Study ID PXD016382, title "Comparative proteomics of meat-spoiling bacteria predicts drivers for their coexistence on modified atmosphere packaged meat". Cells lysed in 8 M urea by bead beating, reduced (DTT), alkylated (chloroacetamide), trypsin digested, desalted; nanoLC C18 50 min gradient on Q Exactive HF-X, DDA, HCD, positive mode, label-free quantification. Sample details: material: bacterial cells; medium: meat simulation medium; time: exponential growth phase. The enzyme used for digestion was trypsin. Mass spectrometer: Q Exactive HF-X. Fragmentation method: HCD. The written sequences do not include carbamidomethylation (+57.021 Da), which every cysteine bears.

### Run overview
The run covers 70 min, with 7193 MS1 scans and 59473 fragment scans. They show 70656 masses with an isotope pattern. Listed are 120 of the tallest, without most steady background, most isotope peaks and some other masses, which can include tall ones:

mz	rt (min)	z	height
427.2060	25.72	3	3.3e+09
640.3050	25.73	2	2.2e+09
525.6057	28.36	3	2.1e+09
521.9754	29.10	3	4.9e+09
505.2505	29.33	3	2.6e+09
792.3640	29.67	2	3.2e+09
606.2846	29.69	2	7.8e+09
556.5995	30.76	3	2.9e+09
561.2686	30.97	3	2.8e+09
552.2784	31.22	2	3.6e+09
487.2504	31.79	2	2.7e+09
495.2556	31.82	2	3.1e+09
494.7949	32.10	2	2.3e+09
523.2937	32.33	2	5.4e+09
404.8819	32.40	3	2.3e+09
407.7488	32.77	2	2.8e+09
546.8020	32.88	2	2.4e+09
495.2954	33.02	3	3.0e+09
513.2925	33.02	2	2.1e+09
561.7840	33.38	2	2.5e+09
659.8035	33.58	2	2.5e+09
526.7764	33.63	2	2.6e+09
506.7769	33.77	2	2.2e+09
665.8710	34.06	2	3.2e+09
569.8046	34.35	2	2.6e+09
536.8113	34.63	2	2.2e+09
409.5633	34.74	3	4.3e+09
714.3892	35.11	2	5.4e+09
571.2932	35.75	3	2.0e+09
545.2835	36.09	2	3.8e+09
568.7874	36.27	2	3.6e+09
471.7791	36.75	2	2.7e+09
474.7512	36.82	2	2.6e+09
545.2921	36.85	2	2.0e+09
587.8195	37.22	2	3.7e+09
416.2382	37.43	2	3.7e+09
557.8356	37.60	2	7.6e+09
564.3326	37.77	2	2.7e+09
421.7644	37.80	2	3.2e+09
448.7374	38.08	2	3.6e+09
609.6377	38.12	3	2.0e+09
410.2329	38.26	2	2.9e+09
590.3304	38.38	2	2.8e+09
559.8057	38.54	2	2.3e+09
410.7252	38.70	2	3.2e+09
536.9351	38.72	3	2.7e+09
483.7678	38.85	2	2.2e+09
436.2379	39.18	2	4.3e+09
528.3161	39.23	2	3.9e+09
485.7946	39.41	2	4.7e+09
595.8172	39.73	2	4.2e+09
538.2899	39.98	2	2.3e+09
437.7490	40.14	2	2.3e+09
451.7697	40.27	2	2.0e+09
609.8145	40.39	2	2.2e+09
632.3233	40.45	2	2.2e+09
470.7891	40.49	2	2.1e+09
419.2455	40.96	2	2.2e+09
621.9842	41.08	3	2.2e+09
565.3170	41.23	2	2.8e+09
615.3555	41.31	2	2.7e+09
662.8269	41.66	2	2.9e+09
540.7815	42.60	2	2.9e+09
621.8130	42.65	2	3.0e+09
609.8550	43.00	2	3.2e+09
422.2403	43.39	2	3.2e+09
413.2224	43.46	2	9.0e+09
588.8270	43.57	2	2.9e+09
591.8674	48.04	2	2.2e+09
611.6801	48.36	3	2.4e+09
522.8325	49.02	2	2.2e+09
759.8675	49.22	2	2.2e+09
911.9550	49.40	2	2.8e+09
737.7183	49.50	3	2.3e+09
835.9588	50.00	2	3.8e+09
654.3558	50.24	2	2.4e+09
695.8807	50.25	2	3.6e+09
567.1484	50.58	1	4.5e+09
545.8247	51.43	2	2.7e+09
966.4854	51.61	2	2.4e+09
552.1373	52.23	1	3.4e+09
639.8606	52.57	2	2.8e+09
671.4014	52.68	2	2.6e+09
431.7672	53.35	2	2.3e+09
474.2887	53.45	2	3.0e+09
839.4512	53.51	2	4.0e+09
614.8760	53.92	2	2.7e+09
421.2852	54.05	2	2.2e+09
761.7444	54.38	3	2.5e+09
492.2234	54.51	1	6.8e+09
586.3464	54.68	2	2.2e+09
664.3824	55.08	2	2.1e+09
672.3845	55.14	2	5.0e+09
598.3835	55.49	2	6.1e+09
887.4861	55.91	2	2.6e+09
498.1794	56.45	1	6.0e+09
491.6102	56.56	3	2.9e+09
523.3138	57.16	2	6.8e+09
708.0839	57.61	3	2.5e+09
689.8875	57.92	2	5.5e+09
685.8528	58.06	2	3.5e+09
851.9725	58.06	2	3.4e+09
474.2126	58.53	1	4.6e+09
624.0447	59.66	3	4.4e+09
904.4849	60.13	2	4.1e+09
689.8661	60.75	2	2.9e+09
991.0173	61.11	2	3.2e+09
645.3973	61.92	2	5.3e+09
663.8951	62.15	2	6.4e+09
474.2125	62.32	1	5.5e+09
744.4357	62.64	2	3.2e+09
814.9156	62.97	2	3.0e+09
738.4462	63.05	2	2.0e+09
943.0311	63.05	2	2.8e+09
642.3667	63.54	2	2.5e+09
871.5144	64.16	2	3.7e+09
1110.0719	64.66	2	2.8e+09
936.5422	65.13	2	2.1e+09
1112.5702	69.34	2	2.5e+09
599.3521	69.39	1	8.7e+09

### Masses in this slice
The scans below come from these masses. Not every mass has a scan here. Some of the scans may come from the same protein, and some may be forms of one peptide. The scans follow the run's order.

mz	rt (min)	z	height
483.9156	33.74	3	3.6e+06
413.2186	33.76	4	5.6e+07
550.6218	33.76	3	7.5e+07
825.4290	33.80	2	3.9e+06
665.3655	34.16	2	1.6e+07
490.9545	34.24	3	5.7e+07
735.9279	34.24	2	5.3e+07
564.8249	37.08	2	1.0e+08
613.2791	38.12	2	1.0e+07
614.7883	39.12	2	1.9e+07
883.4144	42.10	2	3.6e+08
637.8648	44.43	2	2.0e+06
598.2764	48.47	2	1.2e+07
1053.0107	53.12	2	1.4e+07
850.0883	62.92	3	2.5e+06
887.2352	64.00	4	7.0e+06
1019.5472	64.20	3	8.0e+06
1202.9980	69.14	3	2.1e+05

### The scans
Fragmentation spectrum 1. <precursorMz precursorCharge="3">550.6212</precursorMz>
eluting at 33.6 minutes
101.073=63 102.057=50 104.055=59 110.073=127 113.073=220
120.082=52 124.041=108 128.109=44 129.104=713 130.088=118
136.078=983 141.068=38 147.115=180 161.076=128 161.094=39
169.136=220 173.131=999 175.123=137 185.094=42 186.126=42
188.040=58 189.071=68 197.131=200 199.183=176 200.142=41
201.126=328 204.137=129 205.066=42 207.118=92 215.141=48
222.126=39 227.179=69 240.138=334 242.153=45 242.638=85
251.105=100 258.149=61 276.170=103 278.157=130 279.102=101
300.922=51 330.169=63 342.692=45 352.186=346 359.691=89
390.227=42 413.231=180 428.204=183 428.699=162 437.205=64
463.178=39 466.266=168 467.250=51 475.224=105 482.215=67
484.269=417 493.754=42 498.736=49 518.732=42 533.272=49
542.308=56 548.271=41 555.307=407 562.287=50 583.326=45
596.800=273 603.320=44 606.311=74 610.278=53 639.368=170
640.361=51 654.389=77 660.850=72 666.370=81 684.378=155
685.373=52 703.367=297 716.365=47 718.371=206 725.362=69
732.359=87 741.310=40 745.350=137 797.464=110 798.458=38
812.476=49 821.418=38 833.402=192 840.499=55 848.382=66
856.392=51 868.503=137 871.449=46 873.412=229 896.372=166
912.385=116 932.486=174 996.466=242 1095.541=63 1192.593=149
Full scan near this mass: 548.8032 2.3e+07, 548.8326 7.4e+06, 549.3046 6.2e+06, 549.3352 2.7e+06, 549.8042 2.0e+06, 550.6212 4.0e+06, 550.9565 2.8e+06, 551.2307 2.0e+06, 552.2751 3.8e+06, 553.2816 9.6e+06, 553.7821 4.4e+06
Assignments:
| m/z | ion |
|---|---|
| 102.057 | E immonium |
| 110.073 | H immonium |
| 136.078 | Y immonium |
| 169.136 | internal PV-28 |
| 173.131 | a2 |
| 175.123 | y1 |
| 197.131 | internal PV |
| 201.126 | b2 |
| 207.118 | y3(2+) |
| 240.138 | internal EK-18 |
| 242.638 | y4(2+) |
| 251.105 | internal YD-28 |
| 258.149 | internal EK |
| 276.170 | y2 |
| 278.157 | y5(2+) |
| 279.102 | internal YD |
| 330.169 | b3 |
| 359.691 | y6(2+) |
| 413.231 | y3 |
| 467.250 | y4-17 |
| 475.224 | internal PVYD |
| 484.269 | y4 |
| 498.736 | y8(2+) |
| 548.271 | b9(2+) |
| 555.307 | y5 |
| 596.800 | y10(2+) |
| 654.389 | b6 |
| 660.850 | y11(2+) |
| 716.365 | y12-18(2+) |
| 718.371 | y6 |
| 725.362 | y12(2+) |
| 833.402 | y7 |
| 932.486 | b8 |
| 996.466 | y8 |
| 1095.541 | b9 |
| 1192.593 | y10 |
Suggested sequence: SIEKPVYDYAAHTR
Estimated confidence: 99%
Next best: none close
Source protein: Uridine kinase (udk, A0AAW8RC54)

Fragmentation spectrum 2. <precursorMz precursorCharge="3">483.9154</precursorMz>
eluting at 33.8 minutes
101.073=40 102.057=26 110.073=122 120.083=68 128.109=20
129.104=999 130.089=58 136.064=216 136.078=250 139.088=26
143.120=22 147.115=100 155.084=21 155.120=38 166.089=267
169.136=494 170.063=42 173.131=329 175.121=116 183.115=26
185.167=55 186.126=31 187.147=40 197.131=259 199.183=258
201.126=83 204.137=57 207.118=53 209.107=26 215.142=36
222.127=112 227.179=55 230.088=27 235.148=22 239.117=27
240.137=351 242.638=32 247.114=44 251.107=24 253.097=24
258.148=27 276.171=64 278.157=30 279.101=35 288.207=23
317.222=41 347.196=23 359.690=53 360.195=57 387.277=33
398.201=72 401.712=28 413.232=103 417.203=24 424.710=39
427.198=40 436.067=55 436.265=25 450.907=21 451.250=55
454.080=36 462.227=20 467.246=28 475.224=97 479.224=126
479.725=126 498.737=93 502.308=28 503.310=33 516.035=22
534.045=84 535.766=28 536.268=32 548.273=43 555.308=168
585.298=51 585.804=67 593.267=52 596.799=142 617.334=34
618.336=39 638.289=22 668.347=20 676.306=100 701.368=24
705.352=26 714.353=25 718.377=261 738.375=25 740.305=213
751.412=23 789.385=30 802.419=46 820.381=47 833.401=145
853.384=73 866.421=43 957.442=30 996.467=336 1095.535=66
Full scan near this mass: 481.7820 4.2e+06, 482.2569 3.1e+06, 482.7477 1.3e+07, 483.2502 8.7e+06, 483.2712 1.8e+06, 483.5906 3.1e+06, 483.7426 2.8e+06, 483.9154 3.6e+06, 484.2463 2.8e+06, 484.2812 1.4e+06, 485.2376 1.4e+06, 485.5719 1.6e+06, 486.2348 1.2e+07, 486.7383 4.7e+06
Compared with scan 1, this peptide measures about 200.12 Da lighter. The two peak together, so the shorter may have broken off the longer in the ion source. The peaks in common include that scan's y5, y5(2+), y6, y6(2+), y7, y8, y8(2+) and y10(2+).
Assignments:
| m/z | ion |
|---|---|
| 102.057 | a1 |
| 110.073 | H immonium |
| 136.078 | Y immonium |
| 175.121 | y1 |
| 207.118 | y3(2+) |
| 240.137 | b2-18 |
| 242.638 | y4(2+) |
| 258.148 | b2 |
| 276.171 | y2 |
| 278.157 | y5(2+) |
| 359.690 | y6(2+) |
| 360.195 | internal PVY |
| 398.201 | y10(3+) |
| 413.232 | y3 |
| 417.203 | y7(2+) |
| 436.265 | b4-18 |
| 467.246 | y4-17 |
| 475.224 | b8-17(2+) |
| 498.737 | y8(2+) |
| 548.273 | y9(2+) |
| 555.308 | y5 |
| 596.799 | y10(2+) |
| 617.334 | b5 |
| 638.289 | internal PVYDY |
| 714.353 | b6-18 |
| 718.377 | y6 |
| 833.401 | y7 |
| 996.467 | y8 |
| 1095.535 | y9 |
Suggested sequence: EKPVYDYAAHTR
Estimated confidence: 99%
Next best: none close
Source protein: Uridine kinase (udk, A0AAW8RC54)

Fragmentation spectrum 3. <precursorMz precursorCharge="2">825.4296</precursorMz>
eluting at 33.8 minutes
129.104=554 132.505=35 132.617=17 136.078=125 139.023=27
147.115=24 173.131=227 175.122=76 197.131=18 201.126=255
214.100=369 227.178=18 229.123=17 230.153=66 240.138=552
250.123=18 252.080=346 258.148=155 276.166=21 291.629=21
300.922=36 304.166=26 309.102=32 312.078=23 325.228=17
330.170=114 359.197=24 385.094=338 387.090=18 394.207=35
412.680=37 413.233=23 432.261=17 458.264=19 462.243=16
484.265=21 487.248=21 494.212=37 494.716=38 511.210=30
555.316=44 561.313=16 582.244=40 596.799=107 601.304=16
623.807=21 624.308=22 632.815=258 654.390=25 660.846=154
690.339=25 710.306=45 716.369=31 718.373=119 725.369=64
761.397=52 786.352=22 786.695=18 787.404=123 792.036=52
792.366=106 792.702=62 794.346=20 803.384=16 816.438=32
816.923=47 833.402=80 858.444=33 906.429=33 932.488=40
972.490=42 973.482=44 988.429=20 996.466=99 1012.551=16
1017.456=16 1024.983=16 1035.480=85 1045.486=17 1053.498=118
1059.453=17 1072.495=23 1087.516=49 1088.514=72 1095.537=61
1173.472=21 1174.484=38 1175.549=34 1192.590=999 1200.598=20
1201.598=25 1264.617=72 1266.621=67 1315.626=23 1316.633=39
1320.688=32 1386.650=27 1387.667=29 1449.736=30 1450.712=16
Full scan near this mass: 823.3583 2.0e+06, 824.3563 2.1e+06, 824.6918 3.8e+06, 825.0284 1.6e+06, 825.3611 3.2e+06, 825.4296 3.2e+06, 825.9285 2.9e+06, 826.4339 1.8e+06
The same neutral mass as scan 1, at another charge and at about the same time. Recurring here: that scan's y4, y6, y7, y8, y10, y10(2+), y11(2+) and y12(2+).
Assignments:
| m/z | ion |
|---|---|
| 136.078 | Y immonium |
| 173.131 | a2 |
| 175.122 | y1 |
| 201.126 | b2 |
| 325.228 | internal KPV |
| 330.170 | b3 |
| 413.233 | y3 |
| 458.264 | b4 |
| 484.265 | y4 |
| 555.316 | b5 |
| 596.799 | y10(2+) |
| 654.390 | b6 |
| 660.846 | y11(2+) |
| 716.369 | y12-18(2+) |
| 718.373 | y6 |
| 725.369 | y12(2+) |
| 833.402 | y7 |
| 932.488 | b8 |
| 996.466 | y8 |
| 1192.590 | y10 |
| 1320.688 | y11 |
| 1449.736 | y12 |
Suggested sequence: SIEKPVYDYAAHTR
Estimated confidence: 99%
Next best: none close
Source protein: Uridine kinase (udk, A0AAW8RC54)

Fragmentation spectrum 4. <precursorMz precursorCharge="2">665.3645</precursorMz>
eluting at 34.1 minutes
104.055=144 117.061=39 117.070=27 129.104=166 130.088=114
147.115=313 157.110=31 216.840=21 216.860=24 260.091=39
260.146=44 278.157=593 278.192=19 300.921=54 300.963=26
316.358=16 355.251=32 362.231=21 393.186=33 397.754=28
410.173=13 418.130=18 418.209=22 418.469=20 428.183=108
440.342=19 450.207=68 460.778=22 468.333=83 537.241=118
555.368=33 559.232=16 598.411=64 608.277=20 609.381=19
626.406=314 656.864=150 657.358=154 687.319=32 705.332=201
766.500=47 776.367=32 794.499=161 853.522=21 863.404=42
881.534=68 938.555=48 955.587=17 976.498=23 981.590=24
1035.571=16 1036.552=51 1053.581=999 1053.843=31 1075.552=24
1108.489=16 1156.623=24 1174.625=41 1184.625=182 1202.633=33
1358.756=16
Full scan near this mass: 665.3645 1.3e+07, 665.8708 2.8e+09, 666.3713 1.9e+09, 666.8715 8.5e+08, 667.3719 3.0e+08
Assignments: none made
Suggested sequence: not identified

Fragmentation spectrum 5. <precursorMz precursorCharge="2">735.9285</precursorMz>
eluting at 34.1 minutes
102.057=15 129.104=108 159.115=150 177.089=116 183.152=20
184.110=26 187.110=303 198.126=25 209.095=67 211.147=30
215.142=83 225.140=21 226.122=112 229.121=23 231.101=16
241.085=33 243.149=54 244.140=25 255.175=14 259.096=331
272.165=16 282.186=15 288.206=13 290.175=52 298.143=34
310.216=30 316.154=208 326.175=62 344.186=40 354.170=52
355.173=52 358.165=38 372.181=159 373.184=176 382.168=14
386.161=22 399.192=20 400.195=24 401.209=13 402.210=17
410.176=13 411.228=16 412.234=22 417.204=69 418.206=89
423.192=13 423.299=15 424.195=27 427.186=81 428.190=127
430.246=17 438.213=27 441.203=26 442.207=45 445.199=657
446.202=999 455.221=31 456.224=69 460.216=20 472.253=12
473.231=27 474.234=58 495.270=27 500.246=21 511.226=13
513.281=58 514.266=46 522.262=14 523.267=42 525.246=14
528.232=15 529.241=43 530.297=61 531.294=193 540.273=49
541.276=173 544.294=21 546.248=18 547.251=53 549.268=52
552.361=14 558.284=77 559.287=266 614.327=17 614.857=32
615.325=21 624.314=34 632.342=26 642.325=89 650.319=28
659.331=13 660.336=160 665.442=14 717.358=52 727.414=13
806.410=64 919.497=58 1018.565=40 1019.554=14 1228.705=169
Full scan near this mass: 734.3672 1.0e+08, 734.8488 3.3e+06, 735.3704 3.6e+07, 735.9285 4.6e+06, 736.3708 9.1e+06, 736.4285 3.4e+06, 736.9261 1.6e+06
Assignments:
| m/z | ion |
|---|---|
| 129.104 | y1-18 |
| 187.110 | y2-17 |
| 225.140 | b2-18 |
| 226.122 | b2-17 |
| 243.149 | b2 |
| 474.234 | y6-18 |
| 549.268 | y7 |
| 552.361 | b5 |
| 614.857 | y14(2+) |
| 650.319 | y8 |
| 665.442 | b6 |
| 727.414 | prec-17(2+) |
| 806.410 | y10 |
| 919.497 | y11 |
| 1018.565 | y12 |
| 1228.705 | y14 |
Suggested sequence: NKPIVIGVTGGSGSGK
Estimated confidence: 90%
Next best: none close
Source protein: Uridine kinase (udk, A0AAW8RC54)

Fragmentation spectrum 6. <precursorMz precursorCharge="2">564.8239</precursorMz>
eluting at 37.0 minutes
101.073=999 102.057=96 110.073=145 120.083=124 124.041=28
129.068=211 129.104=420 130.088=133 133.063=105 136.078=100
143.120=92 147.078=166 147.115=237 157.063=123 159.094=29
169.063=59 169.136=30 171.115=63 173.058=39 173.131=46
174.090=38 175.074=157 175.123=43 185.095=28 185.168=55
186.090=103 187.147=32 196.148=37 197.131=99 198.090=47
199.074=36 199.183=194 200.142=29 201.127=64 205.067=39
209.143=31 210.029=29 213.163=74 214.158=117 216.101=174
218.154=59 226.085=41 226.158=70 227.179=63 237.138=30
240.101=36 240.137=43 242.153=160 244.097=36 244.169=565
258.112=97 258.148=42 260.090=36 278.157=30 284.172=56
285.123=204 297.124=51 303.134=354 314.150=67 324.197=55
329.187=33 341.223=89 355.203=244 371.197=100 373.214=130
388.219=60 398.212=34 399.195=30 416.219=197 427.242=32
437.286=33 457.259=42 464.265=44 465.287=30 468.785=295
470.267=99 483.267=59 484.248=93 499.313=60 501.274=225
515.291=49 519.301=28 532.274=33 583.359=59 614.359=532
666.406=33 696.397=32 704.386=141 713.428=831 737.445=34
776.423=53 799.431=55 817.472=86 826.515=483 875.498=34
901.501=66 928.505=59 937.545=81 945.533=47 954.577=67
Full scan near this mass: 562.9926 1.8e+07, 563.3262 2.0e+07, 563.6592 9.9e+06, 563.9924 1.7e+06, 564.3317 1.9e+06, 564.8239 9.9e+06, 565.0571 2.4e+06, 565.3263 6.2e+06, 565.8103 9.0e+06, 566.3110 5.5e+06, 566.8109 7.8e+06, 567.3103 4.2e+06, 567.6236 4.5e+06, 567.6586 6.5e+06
Assignments:
| m/z | ion |
|---|---|
| 101.073 | Q immonium |
| 102.057 | E immonium |
| 129.104 | y1-18 |
| 130.088 | y1-17 |
| 147.078 | a2 |
| 147.115 | y1 |
| 157.063 | b2-18 |
| 175.074 | b2 |
| 185.168 | internal IV-28 |
| 198.090 | internal SQ-18 |
| 213.163 | internal IV |
| 214.158 | internal QI-28 |
| 216.101 | internal SQ |
| 226.158 | y2-18 |
| 240.101 | internal QE-18 |
| 242.153 | internal QI |
| 244.169 | y2 |
| 258.112 | internal QE |
| 285.123 | b3-18 |
| 303.134 | b3 |
| 329.187 | internal SQI |
| 341.223 | internal QIV |
| 355.203 | y3-18 |
| 371.197 | internal LQE |
| 373.214 | y3 |
| 398.212 | b4-18 |
| 399.195 | b4-17 |
| 416.219 | b4 |
| 468.785 | y8-18(2+) |
| 470.267 | internal VLQE |
| 483.267 | y4-18 |
| 484.248 | y4-17 |
| 501.274 | y4 |
| 515.291 | b5 |
| 614.359 | y5 |
| 696.397 | y6-17 |
| 713.428 | y6 |
| 826.515 | y7 |
| 937.545 | y8-17 |
| 954.577 | y8 |
Suggested sequence: SSQIVLQEPK
Estimated confidence: 99%
Next best: none close
Source protein: Uridine kinase (udk, A0AAW8RC54)
Another precursor seems to contribute: GQQLGQQLMK (2+), giving b2 186.090, y2 278.157, b3 314.150, y4 519.301, y6 704.386, y7 817.472, y8 945.533

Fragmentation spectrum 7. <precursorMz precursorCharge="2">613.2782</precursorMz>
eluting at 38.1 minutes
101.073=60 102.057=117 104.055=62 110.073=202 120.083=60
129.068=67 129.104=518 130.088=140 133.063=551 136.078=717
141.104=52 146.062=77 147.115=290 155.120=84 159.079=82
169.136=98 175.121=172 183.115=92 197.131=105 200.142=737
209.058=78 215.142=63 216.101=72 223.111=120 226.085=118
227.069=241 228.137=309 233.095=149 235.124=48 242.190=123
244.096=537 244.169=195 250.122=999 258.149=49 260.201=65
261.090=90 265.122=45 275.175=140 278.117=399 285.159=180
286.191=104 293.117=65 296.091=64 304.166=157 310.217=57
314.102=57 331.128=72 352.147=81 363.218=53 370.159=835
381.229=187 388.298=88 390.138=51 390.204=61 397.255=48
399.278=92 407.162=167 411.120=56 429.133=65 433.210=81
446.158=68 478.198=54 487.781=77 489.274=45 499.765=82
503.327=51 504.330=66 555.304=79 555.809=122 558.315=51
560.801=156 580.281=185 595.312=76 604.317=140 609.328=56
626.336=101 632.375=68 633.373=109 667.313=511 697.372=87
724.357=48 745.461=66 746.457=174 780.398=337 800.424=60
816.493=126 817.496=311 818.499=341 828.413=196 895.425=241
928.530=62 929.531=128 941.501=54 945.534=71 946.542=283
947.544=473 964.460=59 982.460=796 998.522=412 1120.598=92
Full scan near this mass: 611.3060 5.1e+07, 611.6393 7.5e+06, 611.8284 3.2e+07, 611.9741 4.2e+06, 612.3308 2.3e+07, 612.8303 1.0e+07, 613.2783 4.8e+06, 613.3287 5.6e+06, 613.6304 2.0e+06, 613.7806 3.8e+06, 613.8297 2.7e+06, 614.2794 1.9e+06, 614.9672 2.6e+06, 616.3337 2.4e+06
Assignments:
| m/z | ion |
|---|---|
| 101.073 | Q immonium |
| 102.057 | E immonium |
| 120.083 | F immonium |
| 175.121 | y1 |
| 216.101 | a2 |
| 226.085 | b2-18 |
| 227.069 | b2-17 |
| 244.096 | b2 |
| 304.166 | y2 |
| 314.102 | b3-17 |
| 331.128 | b3 |
| 429.133 | b4-17 |
| 433.210 | y3 |
| 446.158 | b4 |
| 580.281 | y4 |
| 667.313 | y5 |
| 780.398 | y6 |
| 895.425 | y7 |
| 982.460 | y8 |
Suggested sequence: DQSDLSFEER
Estimated confidence: 99%
Next best: none close
Source protein: Uridine kinase (udk, A0AAW8RC54)
Another precursor seems to contribute: NIGIMAHVDAGK (2+), giving y1 147.115, b2 228.137, y3 275.175, b3 285.159, y4 390.204, y5 489.274, y6 626.336, y7 697.372, y8 828.413, y9 941.501, y10 998.522

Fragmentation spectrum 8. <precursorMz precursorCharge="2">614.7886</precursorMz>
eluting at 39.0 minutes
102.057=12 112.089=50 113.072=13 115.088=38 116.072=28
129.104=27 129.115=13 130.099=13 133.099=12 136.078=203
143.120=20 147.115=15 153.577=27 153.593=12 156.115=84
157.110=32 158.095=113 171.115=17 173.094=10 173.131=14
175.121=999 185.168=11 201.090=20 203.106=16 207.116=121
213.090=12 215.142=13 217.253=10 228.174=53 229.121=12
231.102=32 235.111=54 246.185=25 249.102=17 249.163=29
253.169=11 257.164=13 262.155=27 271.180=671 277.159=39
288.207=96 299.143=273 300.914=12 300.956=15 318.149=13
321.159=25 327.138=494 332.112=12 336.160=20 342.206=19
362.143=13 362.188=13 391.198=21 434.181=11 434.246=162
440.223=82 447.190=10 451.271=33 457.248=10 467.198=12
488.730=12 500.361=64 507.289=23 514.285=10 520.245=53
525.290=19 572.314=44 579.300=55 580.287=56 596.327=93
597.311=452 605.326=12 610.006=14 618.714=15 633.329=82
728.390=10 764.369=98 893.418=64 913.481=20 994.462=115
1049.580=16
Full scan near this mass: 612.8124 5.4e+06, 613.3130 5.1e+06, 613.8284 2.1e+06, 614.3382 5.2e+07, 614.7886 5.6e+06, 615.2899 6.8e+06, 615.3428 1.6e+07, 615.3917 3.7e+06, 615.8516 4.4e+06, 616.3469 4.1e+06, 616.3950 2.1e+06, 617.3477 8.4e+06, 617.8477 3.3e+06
Assignments:
| m/z | ion |
|---|---|
| 102.057 | E immonium |
| 112.089 | R-17 immonium |
| 129.115 | R immonium |
| 136.078 | Y immonium |
| 157.110 | y1-18 |
| 158.095 | y1-17 |
| 175.121 | y1 |
| 207.116 | a2 |
| 235.111 | b2 |
| 262.155 | y2 |
| 318.149 | b3-18 |
| 336.160 | b3 |
| 362.143 | internal TEM |
| 391.198 | y3 |
| 447.190 | b4-18 |
| 488.730 | y8-18(2+) |
| 520.245 | y4 |
| 633.329 | y5 |
| 764.369 | y6 |
| 893.418 | y7 |
| 994.462 | y8 |
Suggested sequence: AYTEMLEESR
Estimated confidence: 99%
Next best: none close
Source protein: UPF0145 protein CKN69_04505 (CKN69_04505, A0A2R8A3N5)

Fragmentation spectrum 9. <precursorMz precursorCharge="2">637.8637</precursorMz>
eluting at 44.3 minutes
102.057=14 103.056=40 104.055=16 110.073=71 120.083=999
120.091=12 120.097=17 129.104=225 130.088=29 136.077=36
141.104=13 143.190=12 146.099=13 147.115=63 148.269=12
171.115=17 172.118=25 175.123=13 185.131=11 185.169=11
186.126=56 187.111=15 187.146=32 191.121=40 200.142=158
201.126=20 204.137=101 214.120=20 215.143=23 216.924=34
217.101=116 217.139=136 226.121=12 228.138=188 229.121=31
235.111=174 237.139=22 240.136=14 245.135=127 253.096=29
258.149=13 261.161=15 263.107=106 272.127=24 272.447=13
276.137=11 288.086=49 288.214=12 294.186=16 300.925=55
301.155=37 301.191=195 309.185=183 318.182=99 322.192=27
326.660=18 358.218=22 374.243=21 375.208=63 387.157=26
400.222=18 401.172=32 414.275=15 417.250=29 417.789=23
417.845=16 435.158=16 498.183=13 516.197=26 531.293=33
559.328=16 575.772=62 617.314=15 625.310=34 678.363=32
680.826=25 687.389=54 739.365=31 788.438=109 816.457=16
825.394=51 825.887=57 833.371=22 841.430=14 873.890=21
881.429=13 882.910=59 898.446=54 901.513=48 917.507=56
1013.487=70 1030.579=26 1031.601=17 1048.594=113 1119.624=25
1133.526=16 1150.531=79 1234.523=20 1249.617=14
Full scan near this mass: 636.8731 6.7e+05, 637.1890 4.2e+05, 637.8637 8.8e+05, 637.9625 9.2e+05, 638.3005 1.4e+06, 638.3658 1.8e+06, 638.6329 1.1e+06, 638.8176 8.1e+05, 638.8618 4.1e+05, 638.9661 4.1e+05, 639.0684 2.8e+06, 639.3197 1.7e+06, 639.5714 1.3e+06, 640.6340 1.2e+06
Assignments:
| m/z | ion |
|---|---|
| 102.057 | E immonium |
| 104.055 | M immonium |
| 129.104 | y1-18 |
| 130.088 | y1-17 |
| 147.115 | y1 |
| 186.126 | y2-18 |
| 187.111 | y2-17 |
| 204.137 | y2 |
| 217.139 | a2 |
| 245.135 | b2 |
| 301.191 | y3 |
| 358.218 | b3 |
| 400.222 | y8-17(2+) |
| 414.275 | y4 |
| 816.457 | y8 |
| 917.507 | y9 |
| 1030.579 | y10 |
Suggested sequence: MLITTTEAIPGK
Estimated confidence: 99%
Next best: none close
Source protein: UPF0145 protein CKN69_04505 (CKN69_04505, A0A2R8A3N5)
Another precursor seems to contribute: FDGDVEVHDGYFNVNGK (3+), giving b2 263.107, y3 318.182, y4 417.250, b4 435.158, y5 531.293, y6 678.363, y7 841.430, y9 1013.487, b11 1234.523, y11 1249.617

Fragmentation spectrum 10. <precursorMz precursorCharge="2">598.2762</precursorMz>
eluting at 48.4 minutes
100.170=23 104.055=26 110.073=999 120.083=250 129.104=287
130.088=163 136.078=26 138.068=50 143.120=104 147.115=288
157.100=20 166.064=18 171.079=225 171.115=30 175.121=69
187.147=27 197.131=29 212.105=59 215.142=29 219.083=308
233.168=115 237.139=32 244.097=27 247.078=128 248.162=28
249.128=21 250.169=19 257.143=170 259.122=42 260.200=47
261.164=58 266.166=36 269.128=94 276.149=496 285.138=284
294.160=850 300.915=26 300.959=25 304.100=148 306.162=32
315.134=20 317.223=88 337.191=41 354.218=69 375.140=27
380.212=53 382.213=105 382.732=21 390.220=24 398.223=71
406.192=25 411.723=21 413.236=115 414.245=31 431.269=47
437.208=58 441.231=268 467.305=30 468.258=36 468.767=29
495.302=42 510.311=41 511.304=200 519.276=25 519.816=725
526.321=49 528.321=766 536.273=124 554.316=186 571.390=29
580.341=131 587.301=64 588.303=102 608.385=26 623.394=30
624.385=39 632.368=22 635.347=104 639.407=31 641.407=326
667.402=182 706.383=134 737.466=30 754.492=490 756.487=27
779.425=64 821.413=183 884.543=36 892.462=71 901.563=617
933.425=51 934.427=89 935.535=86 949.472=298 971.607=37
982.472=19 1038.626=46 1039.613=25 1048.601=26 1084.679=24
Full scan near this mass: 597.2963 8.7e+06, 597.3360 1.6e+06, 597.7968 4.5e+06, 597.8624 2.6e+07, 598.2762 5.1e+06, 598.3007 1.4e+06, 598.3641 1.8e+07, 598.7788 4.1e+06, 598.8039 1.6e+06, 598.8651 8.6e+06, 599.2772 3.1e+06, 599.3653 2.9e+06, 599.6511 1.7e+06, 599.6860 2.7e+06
Assignments:
| m/z | ion |
|---|---|
| 104.055 | M immonium |
| 175.121 | y1 |
| 219.083 | a2 |
| 247.078 | b2 |
| 304.100 | b3 |
| 306.162 | y2 |
| 375.140 | b4 |
| 437.208 | y3 |
| 536.273 | y4 |
| 635.347 | y5 |
| 706.383 | y6 |
| 821.413 | y7 |
| 949.472 | y9 |
Suggested sequence: DMGADAVVMMR
Estimated confidence: 90%
Next best: none close
Source protein: UPF0145 protein CKN69_04505 (CKN69_04505, A0A2R8A3N5)

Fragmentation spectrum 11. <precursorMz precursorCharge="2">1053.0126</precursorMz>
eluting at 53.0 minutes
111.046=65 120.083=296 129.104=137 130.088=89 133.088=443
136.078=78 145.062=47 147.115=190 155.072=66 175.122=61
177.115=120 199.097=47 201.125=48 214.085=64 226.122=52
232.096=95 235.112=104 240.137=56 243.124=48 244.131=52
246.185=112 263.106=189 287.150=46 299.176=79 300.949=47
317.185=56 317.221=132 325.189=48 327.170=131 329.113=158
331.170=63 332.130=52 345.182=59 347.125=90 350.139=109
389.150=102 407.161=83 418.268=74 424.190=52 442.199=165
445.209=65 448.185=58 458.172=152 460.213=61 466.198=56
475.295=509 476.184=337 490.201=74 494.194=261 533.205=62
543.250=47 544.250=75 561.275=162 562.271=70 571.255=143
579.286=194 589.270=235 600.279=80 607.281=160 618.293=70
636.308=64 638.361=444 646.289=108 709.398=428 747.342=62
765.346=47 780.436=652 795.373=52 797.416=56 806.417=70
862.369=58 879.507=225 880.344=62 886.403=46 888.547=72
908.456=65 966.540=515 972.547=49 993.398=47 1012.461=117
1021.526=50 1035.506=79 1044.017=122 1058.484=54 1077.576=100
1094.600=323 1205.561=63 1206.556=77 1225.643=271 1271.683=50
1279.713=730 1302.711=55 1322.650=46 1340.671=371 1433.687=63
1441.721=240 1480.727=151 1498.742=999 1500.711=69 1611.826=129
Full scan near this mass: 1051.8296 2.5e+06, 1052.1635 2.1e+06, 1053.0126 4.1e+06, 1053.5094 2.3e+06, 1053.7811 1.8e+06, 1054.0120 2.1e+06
Assignments:
| m/z | ion |
|---|---|
| 120.083 | F immonium |
| 129.104 | y1-18 |
| 130.088 | y1-17 |
| 136.078 | Y immonium |
| 145.062 | internal SG |
| 147.115 | y1 |
| 201.125 | internal SI |
| 214.085 | internal SGS-18 |
| 232.096 | internal SGS |
| 235.112 | a2 |
| 246.185 | y2 |
| 263.106 | b2 |
| 317.221 | y3 |
| 332.130 | b3-18 |
| 345.182 | internal SGSI |
| 347.125 | internal DSGS |
| 350.139 | b3 |
| 389.150 | b4-18 |
| 407.161 | b4 |
| 418.268 | y4 |
| 466.198 | a5 |
| 475.295 | y5 |
| 476.184 | b5-18 |
| 494.194 | b5 |
| 579.286 | a6 |
| 589.270 | b6-18 |
| 607.281 | b6 |
| 638.361 | y6 |
| 646.289 | b7-18 |
| 709.398 | y7 |
| 747.342 | b8-18 |
| 765.346 | b8 |
| 780.436 | y8 |
| 797.416 | y16-18(2+) |
| 806.417 | y16(2+) |
| 862.369 | b9-18 |
| 879.507 | y9 |
| 966.540 | y10 |
| 1077.576 | y11-17 |
| 1094.600 | y11 |
| 1225.643 | y12 |
| 1322.650 | y13-18 |
| 1340.671 | y13 |
| 1441.721 | y14 |
| 1480.727 | y15-18 |
| 1498.742 | y15 |
| 1611.826 | y16 |
Suggested sequence: FDSGSIGTDMQSVAAYGTAVK
Estimated confidence: 99%
Next best: none close
Source protein: UPF0145 protein CKN69_04505 (CKN69_04505, A0A2R8A3N5)

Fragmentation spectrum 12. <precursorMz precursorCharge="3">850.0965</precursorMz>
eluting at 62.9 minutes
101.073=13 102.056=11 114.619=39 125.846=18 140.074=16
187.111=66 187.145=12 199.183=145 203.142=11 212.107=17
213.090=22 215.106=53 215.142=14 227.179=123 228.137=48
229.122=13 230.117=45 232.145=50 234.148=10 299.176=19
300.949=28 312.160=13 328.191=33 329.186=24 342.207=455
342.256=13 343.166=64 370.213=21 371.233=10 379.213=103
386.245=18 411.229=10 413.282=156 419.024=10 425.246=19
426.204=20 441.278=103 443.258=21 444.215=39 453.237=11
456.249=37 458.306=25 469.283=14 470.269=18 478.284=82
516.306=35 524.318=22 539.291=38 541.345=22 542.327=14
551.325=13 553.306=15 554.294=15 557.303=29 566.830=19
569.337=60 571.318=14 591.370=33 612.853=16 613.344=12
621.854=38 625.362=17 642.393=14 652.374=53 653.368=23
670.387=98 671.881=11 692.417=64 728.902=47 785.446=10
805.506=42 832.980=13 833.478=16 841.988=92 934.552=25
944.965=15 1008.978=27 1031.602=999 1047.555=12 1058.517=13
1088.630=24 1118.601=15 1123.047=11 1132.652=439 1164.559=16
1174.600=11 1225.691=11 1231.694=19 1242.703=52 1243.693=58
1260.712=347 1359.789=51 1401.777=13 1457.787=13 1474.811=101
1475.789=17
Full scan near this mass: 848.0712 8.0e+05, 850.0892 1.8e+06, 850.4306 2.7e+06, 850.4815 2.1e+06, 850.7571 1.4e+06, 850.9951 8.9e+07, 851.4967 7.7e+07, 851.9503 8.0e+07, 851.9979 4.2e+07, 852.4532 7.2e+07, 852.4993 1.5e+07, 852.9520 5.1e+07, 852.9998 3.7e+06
Assignments: none made
Suggested sequence: no reliable match

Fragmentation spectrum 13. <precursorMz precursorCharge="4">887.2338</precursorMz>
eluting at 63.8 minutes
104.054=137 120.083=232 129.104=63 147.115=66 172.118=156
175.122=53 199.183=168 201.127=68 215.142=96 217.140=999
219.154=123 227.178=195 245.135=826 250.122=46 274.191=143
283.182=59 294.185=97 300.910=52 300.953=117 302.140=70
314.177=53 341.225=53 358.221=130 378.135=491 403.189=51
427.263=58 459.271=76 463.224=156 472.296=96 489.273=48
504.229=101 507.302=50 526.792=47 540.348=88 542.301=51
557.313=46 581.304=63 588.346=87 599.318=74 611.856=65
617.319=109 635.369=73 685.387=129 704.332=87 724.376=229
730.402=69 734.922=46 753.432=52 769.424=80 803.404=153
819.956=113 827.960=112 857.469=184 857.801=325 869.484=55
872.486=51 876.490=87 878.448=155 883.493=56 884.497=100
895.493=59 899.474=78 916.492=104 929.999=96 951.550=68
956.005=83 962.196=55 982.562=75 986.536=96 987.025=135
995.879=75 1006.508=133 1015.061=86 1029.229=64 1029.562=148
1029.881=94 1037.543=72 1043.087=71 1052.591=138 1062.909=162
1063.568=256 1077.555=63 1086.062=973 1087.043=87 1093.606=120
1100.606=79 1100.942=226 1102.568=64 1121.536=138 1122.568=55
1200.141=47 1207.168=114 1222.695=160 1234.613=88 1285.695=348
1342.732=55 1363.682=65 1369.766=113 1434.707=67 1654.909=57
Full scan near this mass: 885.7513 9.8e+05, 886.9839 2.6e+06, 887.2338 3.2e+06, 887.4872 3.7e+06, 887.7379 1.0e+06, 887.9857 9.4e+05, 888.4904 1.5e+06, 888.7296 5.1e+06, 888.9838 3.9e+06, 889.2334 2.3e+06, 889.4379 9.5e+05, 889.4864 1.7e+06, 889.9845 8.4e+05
Compared with scan 9, this peptide measures about 2271.19 Da heavier. Shared peaks include that scan's b2, b3 and y1.
Assignments:
| m/z | ion |
|---|---|
| 104.054 | M immonium |
| 120.083 | F immonium |
| 129.104 | y1-18 |
| 147.115 | y1 |
| 217.140 | a2 |
| 245.135 | b2 |
| 294.185 | y2 |
| 302.140 | internal TEA |
| 314.177 | internal EAI |
| 358.221 | b3 |
| 403.189 | internal TTEA |
| 459.271 | b4 |
| 507.302 | y4 |
| 611.856 | y11(2+) |
| 685.387 | y12(2+) |
| 734.922 | y13(2+) |
| 827.960 | y15(2+) |
| 884.497 | y16(2+) |
| 1029.881 | y28(3+) |
| 1052.591 | y9 |
| 1063.568 | y29(3+) |
| 1222.695 | y11 |
| 1369.766 | y12 |
| 1654.909 | y15 |
Suggested sequence: MLITTTEAIP(+15.99)GKDYEVIGEVFGLTTQSKNVFK
Estimated confidence: 90%
Next best: none close
Source protein: a variant or close relative of UPF0145 protein CKN69_04505 (CKN69_04505, A0A2R8A3N5)
Another precursor seems to contribute: ILIAELDGAGADYPLSR (2+), giving y1 175.122, b2 227.178, y4 472.296, b5 540.348, y8 878.448, y10 1006.508, y11 1121.536, y14 1434.707

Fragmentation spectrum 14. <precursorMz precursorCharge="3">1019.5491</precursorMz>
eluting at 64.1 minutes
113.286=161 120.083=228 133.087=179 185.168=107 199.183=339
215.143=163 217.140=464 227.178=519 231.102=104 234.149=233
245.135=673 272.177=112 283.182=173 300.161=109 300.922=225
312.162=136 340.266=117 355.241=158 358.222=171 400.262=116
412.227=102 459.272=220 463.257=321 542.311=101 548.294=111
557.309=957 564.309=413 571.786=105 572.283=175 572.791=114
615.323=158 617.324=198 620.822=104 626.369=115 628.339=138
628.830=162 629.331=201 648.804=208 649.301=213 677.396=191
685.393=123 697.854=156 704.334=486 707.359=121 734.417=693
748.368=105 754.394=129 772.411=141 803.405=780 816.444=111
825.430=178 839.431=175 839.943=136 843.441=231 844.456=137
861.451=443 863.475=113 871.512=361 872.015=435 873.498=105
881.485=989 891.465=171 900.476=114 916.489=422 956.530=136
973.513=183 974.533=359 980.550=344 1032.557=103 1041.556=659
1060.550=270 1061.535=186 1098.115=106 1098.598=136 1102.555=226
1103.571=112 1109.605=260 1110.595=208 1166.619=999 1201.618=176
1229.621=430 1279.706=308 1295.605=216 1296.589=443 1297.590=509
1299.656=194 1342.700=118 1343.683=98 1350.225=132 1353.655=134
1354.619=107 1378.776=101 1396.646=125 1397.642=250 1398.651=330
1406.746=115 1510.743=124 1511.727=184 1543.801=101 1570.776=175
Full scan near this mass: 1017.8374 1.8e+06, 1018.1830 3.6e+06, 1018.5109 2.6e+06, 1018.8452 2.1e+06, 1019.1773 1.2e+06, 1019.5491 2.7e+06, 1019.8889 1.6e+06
Assignments:
| m/z | ion |
|---|---|
| 120.083 | F immonium |
| 217.140 | a2 |
| 234.149 | y2 |
| 245.135 | b2 |
| 283.182 | internal PGK |
| 300.161 | internal IGE |
| 358.222 | b3 |
| 412.227 | internal PGKE |
| 459.272 | b4 |
| 463.257 | y4 |
| 542.311 | b5-18 |
| 564.309 | y5 |
| 677.396 | y6 |
| 704.334 | internal PGKEYE |
| 734.417 | y7 |
| 772.411 | b7-18 |
| 839.431 | b15(2+) |
| 843.441 | b8-18 |
| 861.451 | b8 |
| 863.475 | y8-18 |
| 881.485 | y8 |
| 891.465 | y16-18(2+) |
| 900.476 | y16(2+) |
| 956.530 | b9-18 |
| 974.533 | b9 |
| 980.550 | y9 |
| 1032.557 | y19-18(2+) |
| 1041.556 | y19(2+) |
| 1098.115 | y20(2+) |
| 1109.605 | y10 |
| 1110.595 | b11-18 |
| 1166.619 | y11 |
| 1279.706 | y12 |
| 1378.776 | y13 |
Suggested sequence: MLITTTEAIPGKEYEVIGEVFGLTTQSK with an M+1 precursor
Estimated confidence: 99%
Next best: none close
Source protein: UPF0145 protein CKN69_04505 (CKN69_04505, A0A2R8A3N5)

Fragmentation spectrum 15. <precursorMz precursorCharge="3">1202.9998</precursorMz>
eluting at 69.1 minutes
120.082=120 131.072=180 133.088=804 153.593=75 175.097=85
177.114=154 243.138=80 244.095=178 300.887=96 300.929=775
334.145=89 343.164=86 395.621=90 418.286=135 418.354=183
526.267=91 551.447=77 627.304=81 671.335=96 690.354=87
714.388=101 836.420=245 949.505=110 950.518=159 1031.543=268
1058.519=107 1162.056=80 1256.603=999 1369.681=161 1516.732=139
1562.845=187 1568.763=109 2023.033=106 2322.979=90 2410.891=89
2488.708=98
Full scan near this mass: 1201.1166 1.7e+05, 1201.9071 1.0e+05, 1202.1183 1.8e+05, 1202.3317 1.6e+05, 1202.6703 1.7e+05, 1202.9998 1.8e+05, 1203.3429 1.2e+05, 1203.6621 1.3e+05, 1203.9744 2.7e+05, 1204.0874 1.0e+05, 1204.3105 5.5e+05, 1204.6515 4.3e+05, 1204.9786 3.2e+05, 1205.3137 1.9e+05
Assignments: none made
Suggested sequence: no confident match

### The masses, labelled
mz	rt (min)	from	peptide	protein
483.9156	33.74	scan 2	EKPVYDYAAHTR	udk
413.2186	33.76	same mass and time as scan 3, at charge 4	SIEKPVYDYAAHTR	udk
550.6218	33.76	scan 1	SIEKPVYDYAAHTR	udk
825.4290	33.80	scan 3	SIEKPVYDYAAHTR	udk
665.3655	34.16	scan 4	no label	-
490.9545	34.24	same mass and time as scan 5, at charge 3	NKPIVIGVTGGSGSGK	udk
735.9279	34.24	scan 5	NKPIVIGVTGGSGSGK	udk
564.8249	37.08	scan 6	SSQIVLQEPK	udk
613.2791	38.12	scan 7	DQSDLSFEER	udk
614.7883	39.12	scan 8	AYTEMLEESR	UPF0145 protein CKN69_04505 (A0A2R8A3N5)
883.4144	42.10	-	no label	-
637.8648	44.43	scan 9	MLITTTEAIPGK	UPF0145 protein CKN69_04505 (A0A2R8A3N5)
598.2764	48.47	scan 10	DMGADAVVMMR	UPF0145 protein CKN69_04505 (A0A2R8A3N5)
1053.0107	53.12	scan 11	FDSGSIGTDMQSVAAYGTAVK	UPF0145 protein CKN69_04505 (A0A2R8A3N5)
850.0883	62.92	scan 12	no label	-
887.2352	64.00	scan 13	MLITTTEAIP(+15.99)GKDYEVIGEVFGLTTQSKNVFK	a variant or close relative of UPF0145 protein CKN69_04505 (A0A2R8A3N5)
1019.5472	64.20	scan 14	MLITTTEAIPGKEYEVIGEVFGLTTQSK with an M+1 precursor	UPF0145 protein CKN69_04505 (A0A2R8A3N5)
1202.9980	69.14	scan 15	no label	-

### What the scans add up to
- Scans 1, 2, 3, 5, 6 and 7: 5 peptides of Uridine kinase (udk, A0AAW8RC54). These scans cover residues 4-19, 46-55 and 83-106 of its 209 residues.
- Scans 8, 9, 10, 11, 13 and 14: 6 peptides of UPF0145 protein CKN69_04505 (CKN69_04505, A0A2R8A3N5) or of its close relatives.